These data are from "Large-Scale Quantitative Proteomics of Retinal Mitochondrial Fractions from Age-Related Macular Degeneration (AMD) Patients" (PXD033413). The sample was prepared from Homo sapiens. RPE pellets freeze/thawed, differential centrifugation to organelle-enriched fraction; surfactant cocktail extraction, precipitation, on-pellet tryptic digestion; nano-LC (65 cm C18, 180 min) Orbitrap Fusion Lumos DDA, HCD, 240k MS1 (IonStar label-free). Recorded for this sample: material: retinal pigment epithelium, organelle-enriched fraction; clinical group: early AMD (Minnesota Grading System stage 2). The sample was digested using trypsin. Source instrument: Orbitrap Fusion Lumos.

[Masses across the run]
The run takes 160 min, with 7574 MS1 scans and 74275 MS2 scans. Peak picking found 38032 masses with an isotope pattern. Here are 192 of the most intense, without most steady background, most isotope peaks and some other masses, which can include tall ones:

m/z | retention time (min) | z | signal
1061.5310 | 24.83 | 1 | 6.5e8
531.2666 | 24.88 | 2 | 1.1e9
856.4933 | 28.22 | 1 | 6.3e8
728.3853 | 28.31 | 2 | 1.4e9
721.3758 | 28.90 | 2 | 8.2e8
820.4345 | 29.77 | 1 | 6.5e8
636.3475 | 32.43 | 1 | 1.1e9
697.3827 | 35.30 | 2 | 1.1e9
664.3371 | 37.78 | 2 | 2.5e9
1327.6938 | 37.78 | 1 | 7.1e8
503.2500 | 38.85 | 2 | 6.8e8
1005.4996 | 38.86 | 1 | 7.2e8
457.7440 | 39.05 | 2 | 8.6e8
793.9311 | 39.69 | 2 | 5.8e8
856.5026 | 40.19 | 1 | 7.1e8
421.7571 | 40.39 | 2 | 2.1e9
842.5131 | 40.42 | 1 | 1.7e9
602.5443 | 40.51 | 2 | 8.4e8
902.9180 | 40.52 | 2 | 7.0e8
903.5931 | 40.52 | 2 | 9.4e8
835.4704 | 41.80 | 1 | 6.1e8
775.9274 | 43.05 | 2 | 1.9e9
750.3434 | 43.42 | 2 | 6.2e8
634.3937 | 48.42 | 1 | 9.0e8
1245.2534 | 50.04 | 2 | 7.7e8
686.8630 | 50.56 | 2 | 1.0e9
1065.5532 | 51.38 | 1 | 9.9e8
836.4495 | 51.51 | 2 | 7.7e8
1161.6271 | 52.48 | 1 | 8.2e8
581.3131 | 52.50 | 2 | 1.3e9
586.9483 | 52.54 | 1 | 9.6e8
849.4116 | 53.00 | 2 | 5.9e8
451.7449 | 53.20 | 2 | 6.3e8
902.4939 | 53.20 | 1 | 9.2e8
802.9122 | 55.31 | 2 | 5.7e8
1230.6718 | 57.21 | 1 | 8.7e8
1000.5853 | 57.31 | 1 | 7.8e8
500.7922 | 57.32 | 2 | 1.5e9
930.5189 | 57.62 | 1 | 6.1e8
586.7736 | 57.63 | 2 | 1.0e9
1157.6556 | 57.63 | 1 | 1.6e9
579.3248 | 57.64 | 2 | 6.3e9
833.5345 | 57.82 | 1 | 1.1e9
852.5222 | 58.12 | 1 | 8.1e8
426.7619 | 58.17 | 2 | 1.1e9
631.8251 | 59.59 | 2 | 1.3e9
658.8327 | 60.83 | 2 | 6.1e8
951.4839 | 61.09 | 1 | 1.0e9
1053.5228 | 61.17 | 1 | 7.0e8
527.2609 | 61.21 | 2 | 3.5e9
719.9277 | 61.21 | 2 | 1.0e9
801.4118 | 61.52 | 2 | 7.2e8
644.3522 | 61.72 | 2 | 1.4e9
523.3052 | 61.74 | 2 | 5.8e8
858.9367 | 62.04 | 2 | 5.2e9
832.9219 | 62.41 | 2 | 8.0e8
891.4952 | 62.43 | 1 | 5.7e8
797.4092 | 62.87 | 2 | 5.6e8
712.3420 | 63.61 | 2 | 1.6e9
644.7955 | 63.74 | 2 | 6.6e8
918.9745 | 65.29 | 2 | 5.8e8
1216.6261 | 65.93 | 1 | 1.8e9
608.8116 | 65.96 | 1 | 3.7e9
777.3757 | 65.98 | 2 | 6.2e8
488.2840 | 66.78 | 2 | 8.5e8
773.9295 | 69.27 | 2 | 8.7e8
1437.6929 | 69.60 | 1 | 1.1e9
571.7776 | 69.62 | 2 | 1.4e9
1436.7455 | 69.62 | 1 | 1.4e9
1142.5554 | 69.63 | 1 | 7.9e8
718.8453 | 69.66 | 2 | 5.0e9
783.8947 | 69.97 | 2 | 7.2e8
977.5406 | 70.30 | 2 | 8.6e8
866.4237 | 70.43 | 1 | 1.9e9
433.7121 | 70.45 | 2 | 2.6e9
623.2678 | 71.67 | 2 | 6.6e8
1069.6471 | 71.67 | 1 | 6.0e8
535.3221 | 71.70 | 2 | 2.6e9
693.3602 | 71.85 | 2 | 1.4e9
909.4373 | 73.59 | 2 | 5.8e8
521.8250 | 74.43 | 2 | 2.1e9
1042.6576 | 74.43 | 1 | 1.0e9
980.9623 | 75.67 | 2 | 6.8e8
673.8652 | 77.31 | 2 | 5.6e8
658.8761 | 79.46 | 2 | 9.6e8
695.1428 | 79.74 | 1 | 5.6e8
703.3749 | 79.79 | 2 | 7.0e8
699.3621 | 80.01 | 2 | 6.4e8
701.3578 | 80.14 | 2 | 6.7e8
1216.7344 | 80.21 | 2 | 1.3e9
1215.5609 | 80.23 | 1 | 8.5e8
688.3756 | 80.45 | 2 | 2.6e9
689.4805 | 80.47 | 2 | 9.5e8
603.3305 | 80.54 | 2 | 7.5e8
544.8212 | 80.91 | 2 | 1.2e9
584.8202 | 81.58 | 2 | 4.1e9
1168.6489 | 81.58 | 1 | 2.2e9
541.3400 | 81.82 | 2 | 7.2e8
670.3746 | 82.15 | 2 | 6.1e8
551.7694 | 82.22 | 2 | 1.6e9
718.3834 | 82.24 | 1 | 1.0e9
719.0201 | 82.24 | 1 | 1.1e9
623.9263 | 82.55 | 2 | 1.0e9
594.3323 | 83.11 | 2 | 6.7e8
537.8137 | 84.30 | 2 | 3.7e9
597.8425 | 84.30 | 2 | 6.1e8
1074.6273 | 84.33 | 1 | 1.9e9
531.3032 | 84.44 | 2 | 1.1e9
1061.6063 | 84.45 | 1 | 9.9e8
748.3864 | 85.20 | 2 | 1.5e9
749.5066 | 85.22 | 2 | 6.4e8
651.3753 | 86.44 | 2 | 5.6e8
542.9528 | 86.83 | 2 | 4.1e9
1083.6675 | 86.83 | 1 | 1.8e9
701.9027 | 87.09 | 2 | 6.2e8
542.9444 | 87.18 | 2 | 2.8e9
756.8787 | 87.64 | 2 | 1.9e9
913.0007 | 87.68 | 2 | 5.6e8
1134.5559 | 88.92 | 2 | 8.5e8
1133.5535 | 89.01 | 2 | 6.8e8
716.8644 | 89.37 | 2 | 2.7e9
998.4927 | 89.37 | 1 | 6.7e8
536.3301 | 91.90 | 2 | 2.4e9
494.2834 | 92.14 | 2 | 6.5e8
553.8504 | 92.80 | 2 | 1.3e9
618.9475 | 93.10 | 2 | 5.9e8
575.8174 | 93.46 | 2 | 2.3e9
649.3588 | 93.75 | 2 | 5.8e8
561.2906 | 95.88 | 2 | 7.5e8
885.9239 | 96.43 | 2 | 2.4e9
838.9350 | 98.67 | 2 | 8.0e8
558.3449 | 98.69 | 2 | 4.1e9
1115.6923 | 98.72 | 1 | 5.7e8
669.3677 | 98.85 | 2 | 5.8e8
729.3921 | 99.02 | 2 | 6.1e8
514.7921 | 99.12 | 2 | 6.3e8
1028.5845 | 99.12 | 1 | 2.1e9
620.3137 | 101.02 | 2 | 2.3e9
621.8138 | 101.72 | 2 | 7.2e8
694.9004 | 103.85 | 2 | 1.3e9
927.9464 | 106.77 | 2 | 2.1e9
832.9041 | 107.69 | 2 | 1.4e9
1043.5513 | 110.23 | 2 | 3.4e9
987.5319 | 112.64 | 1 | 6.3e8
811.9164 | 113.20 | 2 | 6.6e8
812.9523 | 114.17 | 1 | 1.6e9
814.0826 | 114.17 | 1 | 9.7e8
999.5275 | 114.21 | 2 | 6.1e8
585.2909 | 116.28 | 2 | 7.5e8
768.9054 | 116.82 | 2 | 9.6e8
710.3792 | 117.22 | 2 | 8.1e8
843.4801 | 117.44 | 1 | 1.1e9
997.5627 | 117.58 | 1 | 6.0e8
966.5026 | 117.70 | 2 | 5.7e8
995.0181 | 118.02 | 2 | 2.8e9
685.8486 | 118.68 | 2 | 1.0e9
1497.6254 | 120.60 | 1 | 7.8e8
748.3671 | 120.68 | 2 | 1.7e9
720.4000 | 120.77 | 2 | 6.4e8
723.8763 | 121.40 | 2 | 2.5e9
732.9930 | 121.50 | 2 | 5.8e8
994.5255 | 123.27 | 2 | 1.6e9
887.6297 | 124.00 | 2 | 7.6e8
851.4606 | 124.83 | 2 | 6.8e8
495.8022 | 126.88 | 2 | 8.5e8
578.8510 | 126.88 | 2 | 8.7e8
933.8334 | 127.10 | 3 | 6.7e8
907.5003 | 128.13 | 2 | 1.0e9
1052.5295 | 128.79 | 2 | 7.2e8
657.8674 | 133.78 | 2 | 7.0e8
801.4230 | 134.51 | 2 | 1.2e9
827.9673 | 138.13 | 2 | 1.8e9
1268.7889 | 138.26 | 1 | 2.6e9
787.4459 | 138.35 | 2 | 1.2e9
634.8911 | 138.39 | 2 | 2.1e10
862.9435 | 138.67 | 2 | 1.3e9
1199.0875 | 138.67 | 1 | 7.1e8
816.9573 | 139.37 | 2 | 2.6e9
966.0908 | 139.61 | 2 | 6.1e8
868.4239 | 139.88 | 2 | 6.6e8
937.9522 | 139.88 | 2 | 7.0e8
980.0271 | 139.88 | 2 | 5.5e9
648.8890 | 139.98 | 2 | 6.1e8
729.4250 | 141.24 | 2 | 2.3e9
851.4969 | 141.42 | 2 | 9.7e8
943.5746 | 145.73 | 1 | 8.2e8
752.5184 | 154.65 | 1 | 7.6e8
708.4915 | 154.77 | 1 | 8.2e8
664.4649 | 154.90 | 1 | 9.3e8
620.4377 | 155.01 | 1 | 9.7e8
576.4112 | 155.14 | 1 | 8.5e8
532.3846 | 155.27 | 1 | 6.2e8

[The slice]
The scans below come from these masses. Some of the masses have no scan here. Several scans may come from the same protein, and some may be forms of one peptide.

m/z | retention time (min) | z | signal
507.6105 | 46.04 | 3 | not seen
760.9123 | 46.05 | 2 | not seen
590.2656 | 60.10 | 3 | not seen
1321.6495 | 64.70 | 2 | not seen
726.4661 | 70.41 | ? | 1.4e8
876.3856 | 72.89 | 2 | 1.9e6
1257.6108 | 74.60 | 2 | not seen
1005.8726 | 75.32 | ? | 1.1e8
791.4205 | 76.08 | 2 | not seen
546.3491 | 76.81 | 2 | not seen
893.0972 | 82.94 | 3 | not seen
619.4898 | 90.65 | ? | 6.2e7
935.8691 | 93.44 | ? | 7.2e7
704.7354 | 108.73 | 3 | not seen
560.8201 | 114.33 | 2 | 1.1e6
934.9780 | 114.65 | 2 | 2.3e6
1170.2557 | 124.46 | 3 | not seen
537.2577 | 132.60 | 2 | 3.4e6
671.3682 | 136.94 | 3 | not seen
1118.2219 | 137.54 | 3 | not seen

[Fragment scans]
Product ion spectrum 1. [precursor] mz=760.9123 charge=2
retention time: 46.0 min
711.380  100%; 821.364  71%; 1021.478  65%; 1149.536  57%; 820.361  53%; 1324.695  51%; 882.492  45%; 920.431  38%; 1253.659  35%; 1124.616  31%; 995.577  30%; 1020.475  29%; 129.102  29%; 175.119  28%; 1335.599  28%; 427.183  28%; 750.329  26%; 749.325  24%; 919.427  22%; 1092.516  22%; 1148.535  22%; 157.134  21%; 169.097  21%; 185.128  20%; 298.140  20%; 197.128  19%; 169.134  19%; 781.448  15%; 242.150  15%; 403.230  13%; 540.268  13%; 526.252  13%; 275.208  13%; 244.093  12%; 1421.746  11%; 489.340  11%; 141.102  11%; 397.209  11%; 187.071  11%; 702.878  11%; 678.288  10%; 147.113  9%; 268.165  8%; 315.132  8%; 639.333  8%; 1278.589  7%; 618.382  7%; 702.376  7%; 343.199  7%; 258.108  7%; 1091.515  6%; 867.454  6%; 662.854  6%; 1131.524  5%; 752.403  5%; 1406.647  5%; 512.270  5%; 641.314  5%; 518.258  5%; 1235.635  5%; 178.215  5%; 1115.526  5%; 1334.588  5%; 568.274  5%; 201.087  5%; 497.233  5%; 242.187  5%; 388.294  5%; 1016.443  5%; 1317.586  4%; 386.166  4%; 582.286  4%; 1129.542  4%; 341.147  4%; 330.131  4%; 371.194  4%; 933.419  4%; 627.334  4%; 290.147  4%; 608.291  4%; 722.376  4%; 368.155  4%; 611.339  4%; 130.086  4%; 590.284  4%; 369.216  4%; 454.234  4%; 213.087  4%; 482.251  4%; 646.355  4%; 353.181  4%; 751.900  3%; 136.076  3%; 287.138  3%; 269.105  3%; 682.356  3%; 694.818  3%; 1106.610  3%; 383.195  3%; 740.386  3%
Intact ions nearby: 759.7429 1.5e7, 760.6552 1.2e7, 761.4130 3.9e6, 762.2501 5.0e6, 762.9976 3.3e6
Assignment: VPAEEITYETLKK (confident, 99%)
Assigned peaks:
mz,ion
147.11,y1
275.21,y2
388.29,y3
489.34,y4
618.38,y5
781.45,y6
882.49,y7
995.58,y8
1124.62,y9
1253.66,y10
627.33,y10^2
1324.70,y11
662.85,y11^2
1421.75,y12
711.38,y12^2
197.13,b2
268.17,b3
397.21,b4
526.25,b5
639.33,b6
740.39,b7
129.10,y1-H2O
130.09,y1-NH3
1106.61,y9-H2O
702.38,y12-H2O^2
722.38,b7-H2O
1115.53,b10-H2O
169.13,a2
369.22,a4
611.34,a6
752.40,p-NH3^2
298.14,int. PAE
330.13,int. AEE
427.18,int. PAEE
540.27,int. PAEEI
641.31,int. PAEEIT
136.08,Imm-Y
702.88,y12-H2O^2 13C
Further peaks fit a co-eluting peptide: LAGEGATVAAC[Carbamidomethyl]DLDR, 2+, precursor 759.86. Ions: y1 175.12, b2 185.13, b3 242.15, y2 290.15, b4 371.19, y3 403.23, y4 518.26, y5 678.29, y6 749.33, y7 820.36, y8 919.43, y9 1020.48, y10 1091.52, y11 1148.54

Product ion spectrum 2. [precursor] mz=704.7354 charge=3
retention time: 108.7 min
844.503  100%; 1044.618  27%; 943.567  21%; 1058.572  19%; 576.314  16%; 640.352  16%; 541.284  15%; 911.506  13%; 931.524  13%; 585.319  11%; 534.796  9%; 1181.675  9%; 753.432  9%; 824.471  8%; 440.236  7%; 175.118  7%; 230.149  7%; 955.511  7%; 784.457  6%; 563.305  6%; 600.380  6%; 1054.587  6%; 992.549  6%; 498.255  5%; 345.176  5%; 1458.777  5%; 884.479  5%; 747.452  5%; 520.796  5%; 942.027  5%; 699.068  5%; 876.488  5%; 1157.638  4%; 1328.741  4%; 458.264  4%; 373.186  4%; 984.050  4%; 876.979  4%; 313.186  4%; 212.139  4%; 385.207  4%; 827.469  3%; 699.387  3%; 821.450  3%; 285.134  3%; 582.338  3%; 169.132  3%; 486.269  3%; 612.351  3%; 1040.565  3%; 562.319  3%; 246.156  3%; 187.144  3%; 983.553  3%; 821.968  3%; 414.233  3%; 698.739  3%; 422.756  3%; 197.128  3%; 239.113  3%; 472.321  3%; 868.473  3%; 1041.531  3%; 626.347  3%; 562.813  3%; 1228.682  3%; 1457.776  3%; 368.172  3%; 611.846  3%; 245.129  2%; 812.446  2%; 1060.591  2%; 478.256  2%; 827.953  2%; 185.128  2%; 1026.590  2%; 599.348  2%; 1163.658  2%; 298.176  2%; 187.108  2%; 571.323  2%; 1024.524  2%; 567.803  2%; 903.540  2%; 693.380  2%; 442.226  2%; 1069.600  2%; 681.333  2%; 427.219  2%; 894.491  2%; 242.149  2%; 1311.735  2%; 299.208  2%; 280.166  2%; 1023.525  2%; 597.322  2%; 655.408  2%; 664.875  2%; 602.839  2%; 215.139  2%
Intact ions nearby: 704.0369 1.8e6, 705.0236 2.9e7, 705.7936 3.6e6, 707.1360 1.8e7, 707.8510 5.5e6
Assignment: KTLQALEFHTVPFQLLAR (confident, 99%)
Assigned peaks:
mz,ion
175.12,y1
246.16,y2
472.32,y4
600.38,y5
747.45,y6
844.50,y7
422.76,y7^2
943.57,y8
1044.62,y9
1181.68,y10
1328.74,y11
664.88,y11^2
1457.78,y12
821.45,y14^2
942.03,y16^2
992.55,y17^2
230.15,b2
655.41,b6
784.46,b7
931.52,b8
534.80,b9^2
585.32,b10^2
827.47,y7-NH3
1026.59,y9-H2O
1163.66,y10-H2O
582.34,y10-H2O^2
1311.74,y11-NH3
876.49,y15-H2O^2
876.98,y15-NH3^2
983.55,y17-H2O^2
984.05,y17-NH3^2
212.14,b2-H2O
576.31,b10-H2O^2
626.35,b11-NH3^2
868.47,b15-H2O^2
698.74,p-H2O^3
699.07,p-NH3^3
169.13,int. VP-CO
185.13,int. AL
187.14,int. TL-CO
197.13,int. VP
215.14,int. TL
239.11,int. HT
242.15,int. LQ
245.13,int. PF
280.17,int. TVP-H2O
285.13,int. FH
298.18,int. TVP
313.19,int. LQA
373.19,int. PFQ
414.23,int. TLQA
442.23,int. QALE
486.27,int. PFQL
Further peaks fit a co-eluting peptide: TKDLPVTEAVFSALVTGHAR, 3+, precursor 704.72. Ions: b3 345.18, y4 440.24, y5 541.28, y6 640.35, y7 753.43, y8 824.47, y9 911.51, b9 955.51, y10 1058.57, y11 1157.64, y12 1228.68

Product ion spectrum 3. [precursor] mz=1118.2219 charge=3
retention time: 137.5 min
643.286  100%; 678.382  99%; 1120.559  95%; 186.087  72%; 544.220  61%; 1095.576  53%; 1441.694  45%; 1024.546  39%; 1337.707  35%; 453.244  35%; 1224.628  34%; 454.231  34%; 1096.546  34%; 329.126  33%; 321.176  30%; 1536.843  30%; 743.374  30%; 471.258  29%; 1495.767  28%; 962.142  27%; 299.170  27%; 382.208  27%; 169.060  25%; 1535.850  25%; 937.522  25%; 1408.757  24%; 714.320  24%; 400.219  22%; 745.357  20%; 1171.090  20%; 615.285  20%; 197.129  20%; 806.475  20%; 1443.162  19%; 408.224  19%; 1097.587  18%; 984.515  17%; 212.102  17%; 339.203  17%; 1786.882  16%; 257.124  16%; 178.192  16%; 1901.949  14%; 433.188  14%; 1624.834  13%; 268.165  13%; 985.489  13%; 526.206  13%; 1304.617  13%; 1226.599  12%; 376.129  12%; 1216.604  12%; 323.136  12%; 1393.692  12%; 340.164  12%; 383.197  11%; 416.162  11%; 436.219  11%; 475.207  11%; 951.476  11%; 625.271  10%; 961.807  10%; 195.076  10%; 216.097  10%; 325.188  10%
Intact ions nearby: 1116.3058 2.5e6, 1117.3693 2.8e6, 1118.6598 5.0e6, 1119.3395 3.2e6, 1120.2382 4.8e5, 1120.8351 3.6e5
Assignment: GQLTAPAC[Carbamidomethyl]SQVPLQDYQSALEASMKPFISSK (confident, 99%)
Assigned peaks:
mz,ion
321.18,y3
678.38,y6
806.48,y7
937.52,y8
1024.55,y9
1095.58,y10
1224.63,y11
1337.71,y12
1408.76,y13
1495.77,y14
1786.88,y16
1901.95,y17
951.48,y17^2
1120.56,y20^2
1441.69,y26^2
186.09,b2
299.17,b3
400.22,b4
471.26,b5
169.06,b2-NH3
382.21,b4-H2O
383.20,b4-NH3
453.24,b5-H2O
454.23,b5-NH3
197.13,int. VP
216.10,int. SQ
325.19,int. QVP
329.13,int. PAC[Carbamidomethyl]
339.20,int. PLQ
376.13,int. C[Carbamidomethyl]SQ
416.16,int. PAC[Carbamidomethyl]S
544.22,int. PAC[Carbamidomethyl]SQ
643.29,int. PAC[Carbamidomethyl]SQV

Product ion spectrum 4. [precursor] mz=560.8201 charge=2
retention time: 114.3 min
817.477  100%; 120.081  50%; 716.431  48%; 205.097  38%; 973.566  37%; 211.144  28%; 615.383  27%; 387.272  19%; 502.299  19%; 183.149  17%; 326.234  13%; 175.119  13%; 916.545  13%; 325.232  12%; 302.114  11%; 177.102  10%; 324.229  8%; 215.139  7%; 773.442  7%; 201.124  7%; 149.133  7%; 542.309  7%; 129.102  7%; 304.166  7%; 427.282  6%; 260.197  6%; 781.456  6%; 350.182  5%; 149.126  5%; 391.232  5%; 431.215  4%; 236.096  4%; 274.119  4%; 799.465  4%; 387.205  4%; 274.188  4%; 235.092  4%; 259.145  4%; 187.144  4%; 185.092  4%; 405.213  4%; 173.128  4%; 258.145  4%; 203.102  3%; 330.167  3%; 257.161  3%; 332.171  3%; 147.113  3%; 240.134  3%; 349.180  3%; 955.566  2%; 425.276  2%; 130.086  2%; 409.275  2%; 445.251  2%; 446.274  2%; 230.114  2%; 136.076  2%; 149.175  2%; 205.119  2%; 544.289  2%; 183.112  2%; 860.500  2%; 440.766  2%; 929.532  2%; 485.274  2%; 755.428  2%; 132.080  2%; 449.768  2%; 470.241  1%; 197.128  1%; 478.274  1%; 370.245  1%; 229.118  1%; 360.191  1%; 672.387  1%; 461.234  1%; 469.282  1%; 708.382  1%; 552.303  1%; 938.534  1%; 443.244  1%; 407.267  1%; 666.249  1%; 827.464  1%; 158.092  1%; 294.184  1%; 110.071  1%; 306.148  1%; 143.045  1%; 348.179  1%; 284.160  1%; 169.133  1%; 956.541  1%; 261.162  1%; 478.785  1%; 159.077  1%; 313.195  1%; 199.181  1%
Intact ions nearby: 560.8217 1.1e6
Assignment: FGSITNQLLK (confident, 99%)
Assigned peaks:
mz,ion
147.11,y1
260.20,y2
615.38,y5
716.43,y6
916.55,y8
973.57,y9
205.10,b2
405.21,b4
129.10,y1-H2O
130.09,y1-NH3
449.77,y8-H2O^2
956.54,y9-NH3
274.12,b3-H2O
387.21,b4-H2O
177.10,a2
552.30,p-NH3^2
240.13,int. GSI-H2O
258.15,int. GSI
120.08,Imm-F

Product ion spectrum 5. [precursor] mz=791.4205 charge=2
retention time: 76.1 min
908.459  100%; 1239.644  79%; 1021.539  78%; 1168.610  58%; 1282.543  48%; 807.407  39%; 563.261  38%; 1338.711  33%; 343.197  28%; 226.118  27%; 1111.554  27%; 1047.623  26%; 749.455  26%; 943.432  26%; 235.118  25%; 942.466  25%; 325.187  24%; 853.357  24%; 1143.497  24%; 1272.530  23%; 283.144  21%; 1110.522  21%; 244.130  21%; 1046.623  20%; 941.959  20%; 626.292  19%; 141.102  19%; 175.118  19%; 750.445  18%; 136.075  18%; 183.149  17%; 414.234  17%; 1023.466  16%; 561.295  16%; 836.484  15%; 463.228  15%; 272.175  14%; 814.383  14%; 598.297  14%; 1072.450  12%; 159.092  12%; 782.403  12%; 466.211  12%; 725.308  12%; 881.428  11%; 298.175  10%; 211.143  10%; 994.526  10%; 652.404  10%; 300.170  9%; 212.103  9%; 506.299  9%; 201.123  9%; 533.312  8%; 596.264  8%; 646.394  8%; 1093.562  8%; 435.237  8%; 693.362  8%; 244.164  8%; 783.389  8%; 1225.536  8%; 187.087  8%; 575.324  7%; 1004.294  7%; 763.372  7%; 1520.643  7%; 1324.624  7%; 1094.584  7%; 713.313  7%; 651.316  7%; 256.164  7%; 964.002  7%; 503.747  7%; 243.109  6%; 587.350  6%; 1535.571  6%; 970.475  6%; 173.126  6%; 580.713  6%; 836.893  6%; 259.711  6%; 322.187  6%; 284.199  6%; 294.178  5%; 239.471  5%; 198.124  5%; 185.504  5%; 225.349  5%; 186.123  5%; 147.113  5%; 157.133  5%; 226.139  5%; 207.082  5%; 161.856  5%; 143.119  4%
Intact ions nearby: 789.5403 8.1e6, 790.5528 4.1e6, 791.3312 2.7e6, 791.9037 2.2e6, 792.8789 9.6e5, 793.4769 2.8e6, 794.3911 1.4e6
Assignment: DKVAFITGGGSGIGFR (confident, 99%)
Assigned peaks:
mz,ion
175.12,y1
322.19,y2
693.36,y7
807.41,y9
908.46,y10
1021.54,y11
1168.61,y12
1239.64,y13
1338.71,y14
244.13,b2
343.20,b3
414.23,b4
561.30,b5
226.12,b2-H2O
325.19,b3-H2O

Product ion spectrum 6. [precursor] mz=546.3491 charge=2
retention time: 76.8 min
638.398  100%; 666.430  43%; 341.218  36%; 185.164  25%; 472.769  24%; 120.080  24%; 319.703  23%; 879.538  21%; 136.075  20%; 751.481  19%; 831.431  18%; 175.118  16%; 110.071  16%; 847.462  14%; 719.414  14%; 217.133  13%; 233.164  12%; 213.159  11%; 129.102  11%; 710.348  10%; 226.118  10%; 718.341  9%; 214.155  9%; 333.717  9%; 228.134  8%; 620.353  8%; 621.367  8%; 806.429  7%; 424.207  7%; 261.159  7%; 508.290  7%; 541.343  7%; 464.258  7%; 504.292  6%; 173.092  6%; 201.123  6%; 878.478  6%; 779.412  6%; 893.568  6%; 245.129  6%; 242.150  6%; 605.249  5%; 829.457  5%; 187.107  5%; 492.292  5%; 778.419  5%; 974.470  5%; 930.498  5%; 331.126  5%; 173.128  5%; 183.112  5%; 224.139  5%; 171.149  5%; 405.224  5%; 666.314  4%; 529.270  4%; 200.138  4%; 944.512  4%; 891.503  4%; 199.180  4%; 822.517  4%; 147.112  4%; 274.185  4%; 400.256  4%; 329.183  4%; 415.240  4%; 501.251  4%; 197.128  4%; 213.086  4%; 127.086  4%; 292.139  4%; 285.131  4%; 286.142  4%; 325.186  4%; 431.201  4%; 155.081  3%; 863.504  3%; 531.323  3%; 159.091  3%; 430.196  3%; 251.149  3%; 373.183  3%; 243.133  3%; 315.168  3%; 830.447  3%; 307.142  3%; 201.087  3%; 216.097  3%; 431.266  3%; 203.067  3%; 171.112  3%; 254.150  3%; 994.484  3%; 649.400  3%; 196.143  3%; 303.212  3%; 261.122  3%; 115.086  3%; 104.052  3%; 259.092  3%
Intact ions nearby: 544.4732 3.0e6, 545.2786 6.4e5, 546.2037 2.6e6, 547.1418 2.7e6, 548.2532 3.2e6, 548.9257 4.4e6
Assignment: LVQLPPVAVR (confident, 99%)
Assigned peaks:
mz,ion
175.12,y1
274.19,y2
541.34,y5
638.40,y6
319.70,y6^2
751.48,y7
879.54,y8
213.16,b2
341.22,b3
621.37,y6-NH3
185.16,a2

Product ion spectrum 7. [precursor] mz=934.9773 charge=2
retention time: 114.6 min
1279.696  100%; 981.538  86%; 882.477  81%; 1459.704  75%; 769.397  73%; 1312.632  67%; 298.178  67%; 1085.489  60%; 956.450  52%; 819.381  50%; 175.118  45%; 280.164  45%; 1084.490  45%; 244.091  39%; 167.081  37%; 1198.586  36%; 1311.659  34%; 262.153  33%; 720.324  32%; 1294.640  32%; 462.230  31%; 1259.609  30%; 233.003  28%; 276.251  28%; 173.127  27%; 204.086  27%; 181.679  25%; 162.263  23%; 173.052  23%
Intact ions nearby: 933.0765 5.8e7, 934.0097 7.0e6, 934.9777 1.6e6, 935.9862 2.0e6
Assignment: PSLLFNLQHVEEAESR (confident, 99%)
Assigned peaks:
mz,ion
175.12,y1
262.15,y2
462.23,y4
720.32,y6
819.38,y7
956.45,y8
1084.49,y9
298.18,b3
167.08,b2-H2O
280.16,b3-H2O
1085.49,y9 13C

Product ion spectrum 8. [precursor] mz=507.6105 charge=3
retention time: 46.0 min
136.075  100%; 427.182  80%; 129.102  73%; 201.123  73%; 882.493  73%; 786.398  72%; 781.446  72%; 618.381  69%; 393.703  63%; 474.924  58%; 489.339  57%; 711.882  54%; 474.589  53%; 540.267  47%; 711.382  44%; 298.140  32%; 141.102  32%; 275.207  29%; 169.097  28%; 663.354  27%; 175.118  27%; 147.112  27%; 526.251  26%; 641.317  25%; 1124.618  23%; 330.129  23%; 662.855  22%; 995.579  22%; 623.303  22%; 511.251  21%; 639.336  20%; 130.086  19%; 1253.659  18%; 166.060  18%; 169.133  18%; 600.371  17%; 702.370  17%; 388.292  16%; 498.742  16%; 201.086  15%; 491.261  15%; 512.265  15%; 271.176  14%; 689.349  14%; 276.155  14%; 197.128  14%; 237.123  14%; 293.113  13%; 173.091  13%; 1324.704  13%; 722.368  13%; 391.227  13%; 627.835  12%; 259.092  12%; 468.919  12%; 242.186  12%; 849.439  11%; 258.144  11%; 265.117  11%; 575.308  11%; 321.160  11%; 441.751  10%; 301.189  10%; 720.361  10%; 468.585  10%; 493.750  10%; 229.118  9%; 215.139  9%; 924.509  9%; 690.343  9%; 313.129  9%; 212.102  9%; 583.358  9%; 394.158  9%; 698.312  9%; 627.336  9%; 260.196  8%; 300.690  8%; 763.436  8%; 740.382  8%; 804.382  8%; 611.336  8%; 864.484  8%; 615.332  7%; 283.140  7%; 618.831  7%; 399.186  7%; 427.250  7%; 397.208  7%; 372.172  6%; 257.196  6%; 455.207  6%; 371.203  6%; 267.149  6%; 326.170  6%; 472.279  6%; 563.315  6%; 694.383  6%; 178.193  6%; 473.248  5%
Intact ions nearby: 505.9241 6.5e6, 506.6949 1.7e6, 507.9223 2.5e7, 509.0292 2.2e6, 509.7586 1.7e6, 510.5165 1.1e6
Same neutral mass as scan 1, in a different charge state and at about the same time. The peaks in common include scan 1's y7, y8, y9, y10, y10^2, y11, y11^2 and y12^2.
Assignment: VPAEEITYETLKK (confident, 99%)
Assigned peaks:
mz,ion
147.11,y1
275.21,y2
388.29,y3
489.34,y4
618.38,y5
781.45,y6
391.23,y6^2
882.49,y7
441.75,y7^2
995.58,y8
1124.62,y9
1253.66,y10
627.34,y10^2
1324.70,y11
662.86,y11^2
711.38,y12^2
474.59,y12^3
197.13,b2
397.21,b4
526.25,b5
639.34,b6
740.38,b7
129.10,y1-H2O
130.09,y1-NH3
257.20,y2-H2O
600.37,y5-H2O
300.69,y5-H2O^2
763.44,y6-H2O
864.48,y7-H2O
702.37,y12-H2O^2
722.37,b7-H2O
169.13,a2
611.34,a6
298.14,int. PAE
330.13,int. AEE
394.16,int. TYE
427.18,int. PAEE
472.28,int. ETLK
540.27,int. PAEEI
641.32,int. PAEEIT
136.08,Imm-Y
474.92,y12^3 13C
627.84,y10^2 13C
663.35,y11^2 13C
711.88,y12^2 13C

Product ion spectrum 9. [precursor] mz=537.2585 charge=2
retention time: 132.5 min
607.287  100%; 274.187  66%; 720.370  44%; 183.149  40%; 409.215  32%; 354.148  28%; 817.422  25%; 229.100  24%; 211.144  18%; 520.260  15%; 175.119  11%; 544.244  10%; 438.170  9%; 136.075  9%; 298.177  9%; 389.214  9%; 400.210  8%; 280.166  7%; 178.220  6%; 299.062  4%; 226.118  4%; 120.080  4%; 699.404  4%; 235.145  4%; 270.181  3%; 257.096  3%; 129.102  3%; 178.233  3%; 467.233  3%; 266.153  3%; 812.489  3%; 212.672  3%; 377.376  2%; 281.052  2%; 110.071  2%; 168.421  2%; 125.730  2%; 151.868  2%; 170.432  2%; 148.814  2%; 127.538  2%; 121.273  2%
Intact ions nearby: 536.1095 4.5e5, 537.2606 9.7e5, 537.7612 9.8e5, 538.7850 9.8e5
Assignment: C[Pyro-carbamidomethyl]LPLSMDVR (likely, 75%)
Assigned peaks:
mz,ion
175.12,y1
274.19,y2
389.21,y3
520.26,y4
607.29,y5
720.37,y6
817.42,y7
409.22,y7^2
257.10,b2
354.15,b3
467.23,b4
400.21,y7-H2O^2
229.10,a2
183.15,int. LP-CO
211.14,int. LP
280.17,int. PLS-H2O
298.18,int. PLS
544.24,int. PLSMD

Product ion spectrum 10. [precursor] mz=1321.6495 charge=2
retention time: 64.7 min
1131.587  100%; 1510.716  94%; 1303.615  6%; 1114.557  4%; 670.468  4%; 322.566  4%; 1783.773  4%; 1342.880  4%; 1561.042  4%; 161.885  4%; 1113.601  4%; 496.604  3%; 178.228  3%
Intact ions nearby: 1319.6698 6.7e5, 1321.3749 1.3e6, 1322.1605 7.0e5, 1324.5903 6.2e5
Assignment: no confident match

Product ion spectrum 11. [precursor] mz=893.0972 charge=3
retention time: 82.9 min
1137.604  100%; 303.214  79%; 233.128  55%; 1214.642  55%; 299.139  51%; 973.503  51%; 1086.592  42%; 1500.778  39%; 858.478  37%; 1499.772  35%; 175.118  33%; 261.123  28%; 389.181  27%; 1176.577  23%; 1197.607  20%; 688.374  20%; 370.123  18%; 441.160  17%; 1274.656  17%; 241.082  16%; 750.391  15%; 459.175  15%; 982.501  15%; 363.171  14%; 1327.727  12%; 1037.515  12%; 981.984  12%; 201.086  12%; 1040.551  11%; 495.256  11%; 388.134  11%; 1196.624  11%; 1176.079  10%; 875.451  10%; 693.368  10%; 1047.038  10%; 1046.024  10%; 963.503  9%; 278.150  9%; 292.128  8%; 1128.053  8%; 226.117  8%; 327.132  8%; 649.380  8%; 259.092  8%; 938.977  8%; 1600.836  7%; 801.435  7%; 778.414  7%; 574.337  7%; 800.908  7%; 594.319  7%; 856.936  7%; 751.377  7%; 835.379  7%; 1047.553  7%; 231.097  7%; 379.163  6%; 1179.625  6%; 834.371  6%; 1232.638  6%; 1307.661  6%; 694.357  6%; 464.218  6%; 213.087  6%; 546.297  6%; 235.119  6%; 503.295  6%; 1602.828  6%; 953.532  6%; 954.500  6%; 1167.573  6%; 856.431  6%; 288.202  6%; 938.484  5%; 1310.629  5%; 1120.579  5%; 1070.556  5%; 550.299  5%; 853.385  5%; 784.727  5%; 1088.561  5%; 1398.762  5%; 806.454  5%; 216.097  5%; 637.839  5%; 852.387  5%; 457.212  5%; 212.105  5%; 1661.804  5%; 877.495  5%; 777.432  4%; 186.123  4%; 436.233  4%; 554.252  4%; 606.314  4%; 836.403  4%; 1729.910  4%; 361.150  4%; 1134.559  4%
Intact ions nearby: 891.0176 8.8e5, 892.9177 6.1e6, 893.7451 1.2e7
Assignment: YYPYQSFQTPQHPSFLFQDKR (confident, 99%)
Assigned peaks:
mz,ion
175.12,y1
303.21,y2
546.30,y4
693.37,y5
806.45,y6
953.53,y7
1040.55,y8
1137.60,y9
1274.66,y10
637.84,y10^2
1499.77,y12
750.39,y12^2
1600.84,y13
800.91,y13^2
938.48,y15^2
981.98,y16^2
1046.02,y17^2
1176.08,y19^2
327.13,b2
1120.58,y9-NH3
856.43,y14-NH3^2
1037.52,y17-NH3^2
1167.57,y19-NH3^2
299.14,a2
361.15,int. YQS-H2O
379.16,int. YQS
389.18,int. PYQ
495.26,int. SFLF
856.94,y14-NH3^2 13C
1176.58,y19^2 13C
1500.78,y12 13C

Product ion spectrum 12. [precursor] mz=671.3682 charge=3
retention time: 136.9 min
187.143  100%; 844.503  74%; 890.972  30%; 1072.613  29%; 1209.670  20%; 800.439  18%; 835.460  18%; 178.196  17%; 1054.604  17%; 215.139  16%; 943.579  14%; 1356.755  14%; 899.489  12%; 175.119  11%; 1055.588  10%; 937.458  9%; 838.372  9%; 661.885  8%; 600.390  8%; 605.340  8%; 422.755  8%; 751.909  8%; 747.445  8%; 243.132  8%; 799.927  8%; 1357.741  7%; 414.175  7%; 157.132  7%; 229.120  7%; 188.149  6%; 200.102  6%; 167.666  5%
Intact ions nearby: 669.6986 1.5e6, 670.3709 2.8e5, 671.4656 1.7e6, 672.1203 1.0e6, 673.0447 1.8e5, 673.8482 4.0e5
Against scan 2, this peptide measures about 100.10 Da lighter. Recurring here: scan 2's y1, y5, y6, y7, y7^2 and y8.
Assignment: TLQALEFHT[Formyl]VPFQLLAR (probable, 90%)
Assigned peaks:
mz,ion
175.12,y1
600.39,y5
747.45,y6
844.50,y7
422.76,y7^2
943.58,y8
1072.61,y9
1209.67,y10
605.34,y10^2
1356.76,y11
799.93,y13^2
835.46,y14^2
899.49,y15^2
215.14,b2
1054.60,y9-H2O
1055.59,y9-NH3
890.97,y15-NH3^2
187.14,a2
200.10,int. QA
229.12,int. T[Formyl]V
243.13,int. LE
414.18,int. EFH
188.15,a2 13C

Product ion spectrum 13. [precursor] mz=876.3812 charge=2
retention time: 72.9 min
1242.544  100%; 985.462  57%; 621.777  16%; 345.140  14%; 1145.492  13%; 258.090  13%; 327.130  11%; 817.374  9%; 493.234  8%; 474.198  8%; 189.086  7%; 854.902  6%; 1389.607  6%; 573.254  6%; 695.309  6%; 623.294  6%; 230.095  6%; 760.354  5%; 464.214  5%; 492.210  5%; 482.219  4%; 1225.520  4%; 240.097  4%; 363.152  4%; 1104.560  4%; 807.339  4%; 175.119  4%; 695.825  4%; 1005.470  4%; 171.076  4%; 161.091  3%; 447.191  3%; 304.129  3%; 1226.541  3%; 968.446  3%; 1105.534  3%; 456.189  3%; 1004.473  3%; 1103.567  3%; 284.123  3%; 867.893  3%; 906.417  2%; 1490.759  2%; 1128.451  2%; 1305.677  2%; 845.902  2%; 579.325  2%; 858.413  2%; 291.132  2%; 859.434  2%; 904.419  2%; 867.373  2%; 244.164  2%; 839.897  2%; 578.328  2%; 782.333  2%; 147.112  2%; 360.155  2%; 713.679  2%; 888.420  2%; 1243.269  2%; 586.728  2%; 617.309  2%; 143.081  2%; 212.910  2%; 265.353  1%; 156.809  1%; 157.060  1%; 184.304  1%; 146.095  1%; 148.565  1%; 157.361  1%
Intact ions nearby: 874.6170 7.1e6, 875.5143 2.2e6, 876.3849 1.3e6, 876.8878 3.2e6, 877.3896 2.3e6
Assignment: STSSFPC[Carbamidomethyl]PAGHFN[Ammonia-loss]GFR (likely, 70%)
Assigned peaks:
mz,ion
175.12,y1
623.29,y5
760.35,y6
817.37,y7
888.42,y8
985.46,y9
493.23,y9^2
1145.49,y10
573.25,y10^2
1242.54,y11
621.78,y11^2
1389.61,y12
695.31,y12^2
782.33,y14^2
189.09,b2
363.15,b4
968.45,y9-NH3
1225.52,y11-NH3
171.08,b2-H2O
345.14,b4-H2O
492.21,b5-H2O
161.09,a2
867.37,p-H2O^2
230.10,int. PC[Carbamidomethyl]-CO
258.09,int. PC[Carbamidomethyl]

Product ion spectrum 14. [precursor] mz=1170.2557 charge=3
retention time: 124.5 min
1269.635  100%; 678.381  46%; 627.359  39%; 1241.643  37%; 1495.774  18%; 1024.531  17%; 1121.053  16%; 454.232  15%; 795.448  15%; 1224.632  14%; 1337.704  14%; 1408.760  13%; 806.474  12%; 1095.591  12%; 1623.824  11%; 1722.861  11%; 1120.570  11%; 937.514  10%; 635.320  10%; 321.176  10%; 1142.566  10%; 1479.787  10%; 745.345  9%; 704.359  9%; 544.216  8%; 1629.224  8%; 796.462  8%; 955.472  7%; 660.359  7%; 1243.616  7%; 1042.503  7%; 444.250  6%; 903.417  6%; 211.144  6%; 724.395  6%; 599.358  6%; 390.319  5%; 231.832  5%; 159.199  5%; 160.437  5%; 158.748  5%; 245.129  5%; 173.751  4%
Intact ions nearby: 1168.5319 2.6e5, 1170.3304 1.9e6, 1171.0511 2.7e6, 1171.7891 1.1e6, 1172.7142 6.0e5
Compared with scan 3, the neutral mass is about 156.10 Da heavier. The peaks in common include scan 3's y8, y9, y10, y11, y12, y13, y14 and y20^2. Shifted by that mass: scan 3's b5 to 627.36 (b6 here).
Assignment: RGQLTAPAC[Carbamidomethyl]SQVPLQDYQSALEASMKPFISSK (confident, 99%)
Assigned peaks:
mz,ion
321.18,y3
678.38,y6
806.47,y7
937.51,y8
1024.53,y9
1095.59,y10
1224.63,y11
1337.70,y12
1408.76,y13
1495.77,y14
1623.82,y15
1120.57,y20^2
627.36,b6
795.45,b8
955.47,b9
1042.50,b10
1269.64,b12
635.32,b12^2
1479.79,b14
1722.86,b16
660.36,y6-H2O
599.36,a6
1241.64,a12
211.14,int. PL
245.13,int. PF
454.23,int. PLQD
544.22,int. PAC[Carbamidomethyl]SQ
745.35,int. PLQDYQ

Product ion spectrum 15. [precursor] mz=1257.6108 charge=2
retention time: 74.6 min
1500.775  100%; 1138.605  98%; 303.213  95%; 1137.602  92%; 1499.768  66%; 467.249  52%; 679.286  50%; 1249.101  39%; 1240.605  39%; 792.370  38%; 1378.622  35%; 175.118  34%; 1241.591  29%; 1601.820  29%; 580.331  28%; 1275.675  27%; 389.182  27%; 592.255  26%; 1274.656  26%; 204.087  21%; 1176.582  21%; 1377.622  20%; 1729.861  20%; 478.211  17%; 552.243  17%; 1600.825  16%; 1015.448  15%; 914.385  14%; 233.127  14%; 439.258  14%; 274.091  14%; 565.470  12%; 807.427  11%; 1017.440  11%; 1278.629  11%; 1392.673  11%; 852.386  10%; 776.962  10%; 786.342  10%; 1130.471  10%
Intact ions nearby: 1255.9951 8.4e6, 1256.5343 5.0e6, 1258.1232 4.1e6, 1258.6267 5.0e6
Relative to scan 11, this peptide measures about 163.06 Da lighter. Shared peaks include scan 11's y1, y2, y9, y10, y12 and y13.
Assignment: YPYQSFQTPQHPSFLFQDKR (probable, 90%)
Assigned peaks:
mz,ion
175.12,y1
303.21,y2
1137.60,y9
1274.66,y10
1499.77,y12
1600.83,y13
552.24,b4
786.34,b6
1015.45,b8
1377.62,b11
233.13,a2
1249.10,p-NH3^2
389.18,int. PYQ
1138.61,y9 13C
1500.78,y12 13C
1601.82,y13 13C

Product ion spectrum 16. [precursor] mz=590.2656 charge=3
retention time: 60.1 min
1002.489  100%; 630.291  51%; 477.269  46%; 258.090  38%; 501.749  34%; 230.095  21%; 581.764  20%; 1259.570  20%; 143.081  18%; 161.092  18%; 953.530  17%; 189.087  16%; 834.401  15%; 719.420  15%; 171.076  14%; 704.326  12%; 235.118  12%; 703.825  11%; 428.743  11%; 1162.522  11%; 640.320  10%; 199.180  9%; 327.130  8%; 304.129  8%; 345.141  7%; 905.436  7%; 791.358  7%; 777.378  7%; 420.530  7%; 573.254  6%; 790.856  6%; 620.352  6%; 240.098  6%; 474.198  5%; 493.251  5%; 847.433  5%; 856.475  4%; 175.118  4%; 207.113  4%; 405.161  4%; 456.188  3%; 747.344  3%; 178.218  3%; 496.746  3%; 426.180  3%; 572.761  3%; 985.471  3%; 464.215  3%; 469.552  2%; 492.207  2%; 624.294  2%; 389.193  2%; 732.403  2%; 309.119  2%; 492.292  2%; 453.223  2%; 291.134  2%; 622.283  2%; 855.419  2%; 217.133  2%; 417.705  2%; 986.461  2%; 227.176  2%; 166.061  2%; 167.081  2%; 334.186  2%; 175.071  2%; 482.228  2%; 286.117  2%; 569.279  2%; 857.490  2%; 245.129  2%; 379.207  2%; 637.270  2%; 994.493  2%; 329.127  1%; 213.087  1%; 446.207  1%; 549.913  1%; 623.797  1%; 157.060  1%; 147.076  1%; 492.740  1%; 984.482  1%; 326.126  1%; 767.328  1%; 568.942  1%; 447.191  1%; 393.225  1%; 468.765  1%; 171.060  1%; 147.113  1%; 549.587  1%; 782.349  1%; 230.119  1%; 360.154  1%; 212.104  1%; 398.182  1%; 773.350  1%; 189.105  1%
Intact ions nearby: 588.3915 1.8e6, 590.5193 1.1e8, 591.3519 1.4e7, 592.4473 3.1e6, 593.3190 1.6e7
Assignment: STSSFPC[Carbamidomethyl]PAGHFNGFR (confident, 99%)
Assigned peaks:
mz,ion
175.12,y1
379.21,y3
493.25,y4
640.32,y5
777.38,y6
389.19,y6^2
834.40,y7
417.71,y7^2
905.44,y8
453.22,y8^2
1002.49,y9
501.75,y9^2
1162.52,y10
581.76,y10^2
1259.57,y11
630.29,y11^2
703.83,y12^2
747.34,y13^2
790.86,y14^2
189.09,b2
985.47,y9-NH3
573.25,y10-NH3^2
782.35,y14-NH3^2
171.08,b2-H2O
345.14,b4-H2O
492.21,b5-H2O
161.09,a2
147.08,int. SS-CO
157.06,int. SS-H2O
175.07,int. SS
217.13,int. FP-CO
230.10,int. PC[Carbamidomethyl]-CO
245.13,int. FP
258.09,int. PC[Carbamidomethyl]
329.13,int. C[Carbamidomethyl]PA
405.16,int. FPC[Carbamidomethyl]
426.18,int. PC[Carbamidomethyl]PA
704.33,y12^2 13C
791.36,y14^2 13C
Further peaks fit a co-eluting peptide: RVFITDDFHDMM[Oxidation]PK, 3+, precursor 589.94. Ions: y1 147.11, y5 637.27, b6 732.40, b7 847.43, b8 994.49

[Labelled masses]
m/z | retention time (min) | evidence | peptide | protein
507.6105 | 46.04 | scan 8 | VPAEEITYETLKK | EFR3B
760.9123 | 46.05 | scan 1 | VPAEEITYETLKK | EFR3B
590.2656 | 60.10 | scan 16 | STSSFPC[Carbamidomethyl]PAGHFNGFR | LGALS3BP
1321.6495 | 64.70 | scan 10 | unknown | -
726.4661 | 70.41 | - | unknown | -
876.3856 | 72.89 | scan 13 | STSSFPC[Carbamidomethyl]PAGHFN[Ammonia-loss]GFR (uncertain) | LGALS3BP, if the peptide is right
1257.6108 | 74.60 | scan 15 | YPYQSFQTPQHPSFLFQDKR | LGALS3BP
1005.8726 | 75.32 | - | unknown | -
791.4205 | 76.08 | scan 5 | DKVAFITGGGSGIGFR | DECR2
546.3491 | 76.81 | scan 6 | LVQLPPVAVR | PCMTD2
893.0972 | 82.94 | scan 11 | YYPYQSFQTPQHPSFLFQDKR | LGALS3BP
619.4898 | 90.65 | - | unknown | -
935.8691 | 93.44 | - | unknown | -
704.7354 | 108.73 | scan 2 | KTLQALEFHTVPFQLLAR | LGALS3BP
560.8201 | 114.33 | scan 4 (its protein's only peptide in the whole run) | FGSITNQLLK | SYNE1 (rests on one peptide)
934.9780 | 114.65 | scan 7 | PSLLFNLQHVEEAESR | EFR3B
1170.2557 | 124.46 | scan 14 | RGQLTAPAC[Carbamidomethyl]SQVPLQDYQSALEASMKPFISSK | MECR
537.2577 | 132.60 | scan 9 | C[Pyro-carbamidomethyl]LPLSMDVR (uncertain) | DECR2, if the peptide is right
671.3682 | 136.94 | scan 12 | TLQALEFHT[Formyl]VPFQLLAR | LGALS3BP
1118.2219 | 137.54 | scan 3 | GQLTAPAC[Carbamidomethyl]SQVPLQDYQSALEASMKPFISSK | MECR

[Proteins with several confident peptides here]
- Scans 1, 7 and 8: 2 peptides of Protein EFR3 homolog B (EFR3B, Q9Y2G0). These scans cover residues 198-213 and 716-728 of its 817 residues.
- Scans 2, 11, 12, 15 and 16: 5 peptides of Galectin-3-binding protein (LGALS3BP, Q08380). These scans cover residues 376-393, 455-475 and 555-570 of its 585 residues. Scan 13 may belong here too.
- Scans 3 and 14: 2 peptides of Enoyl-[acyl-carrier-protein] reductase, mitochondrial (MECR, Q9BV79). These scans cover residues 337-368 of its 373 residues.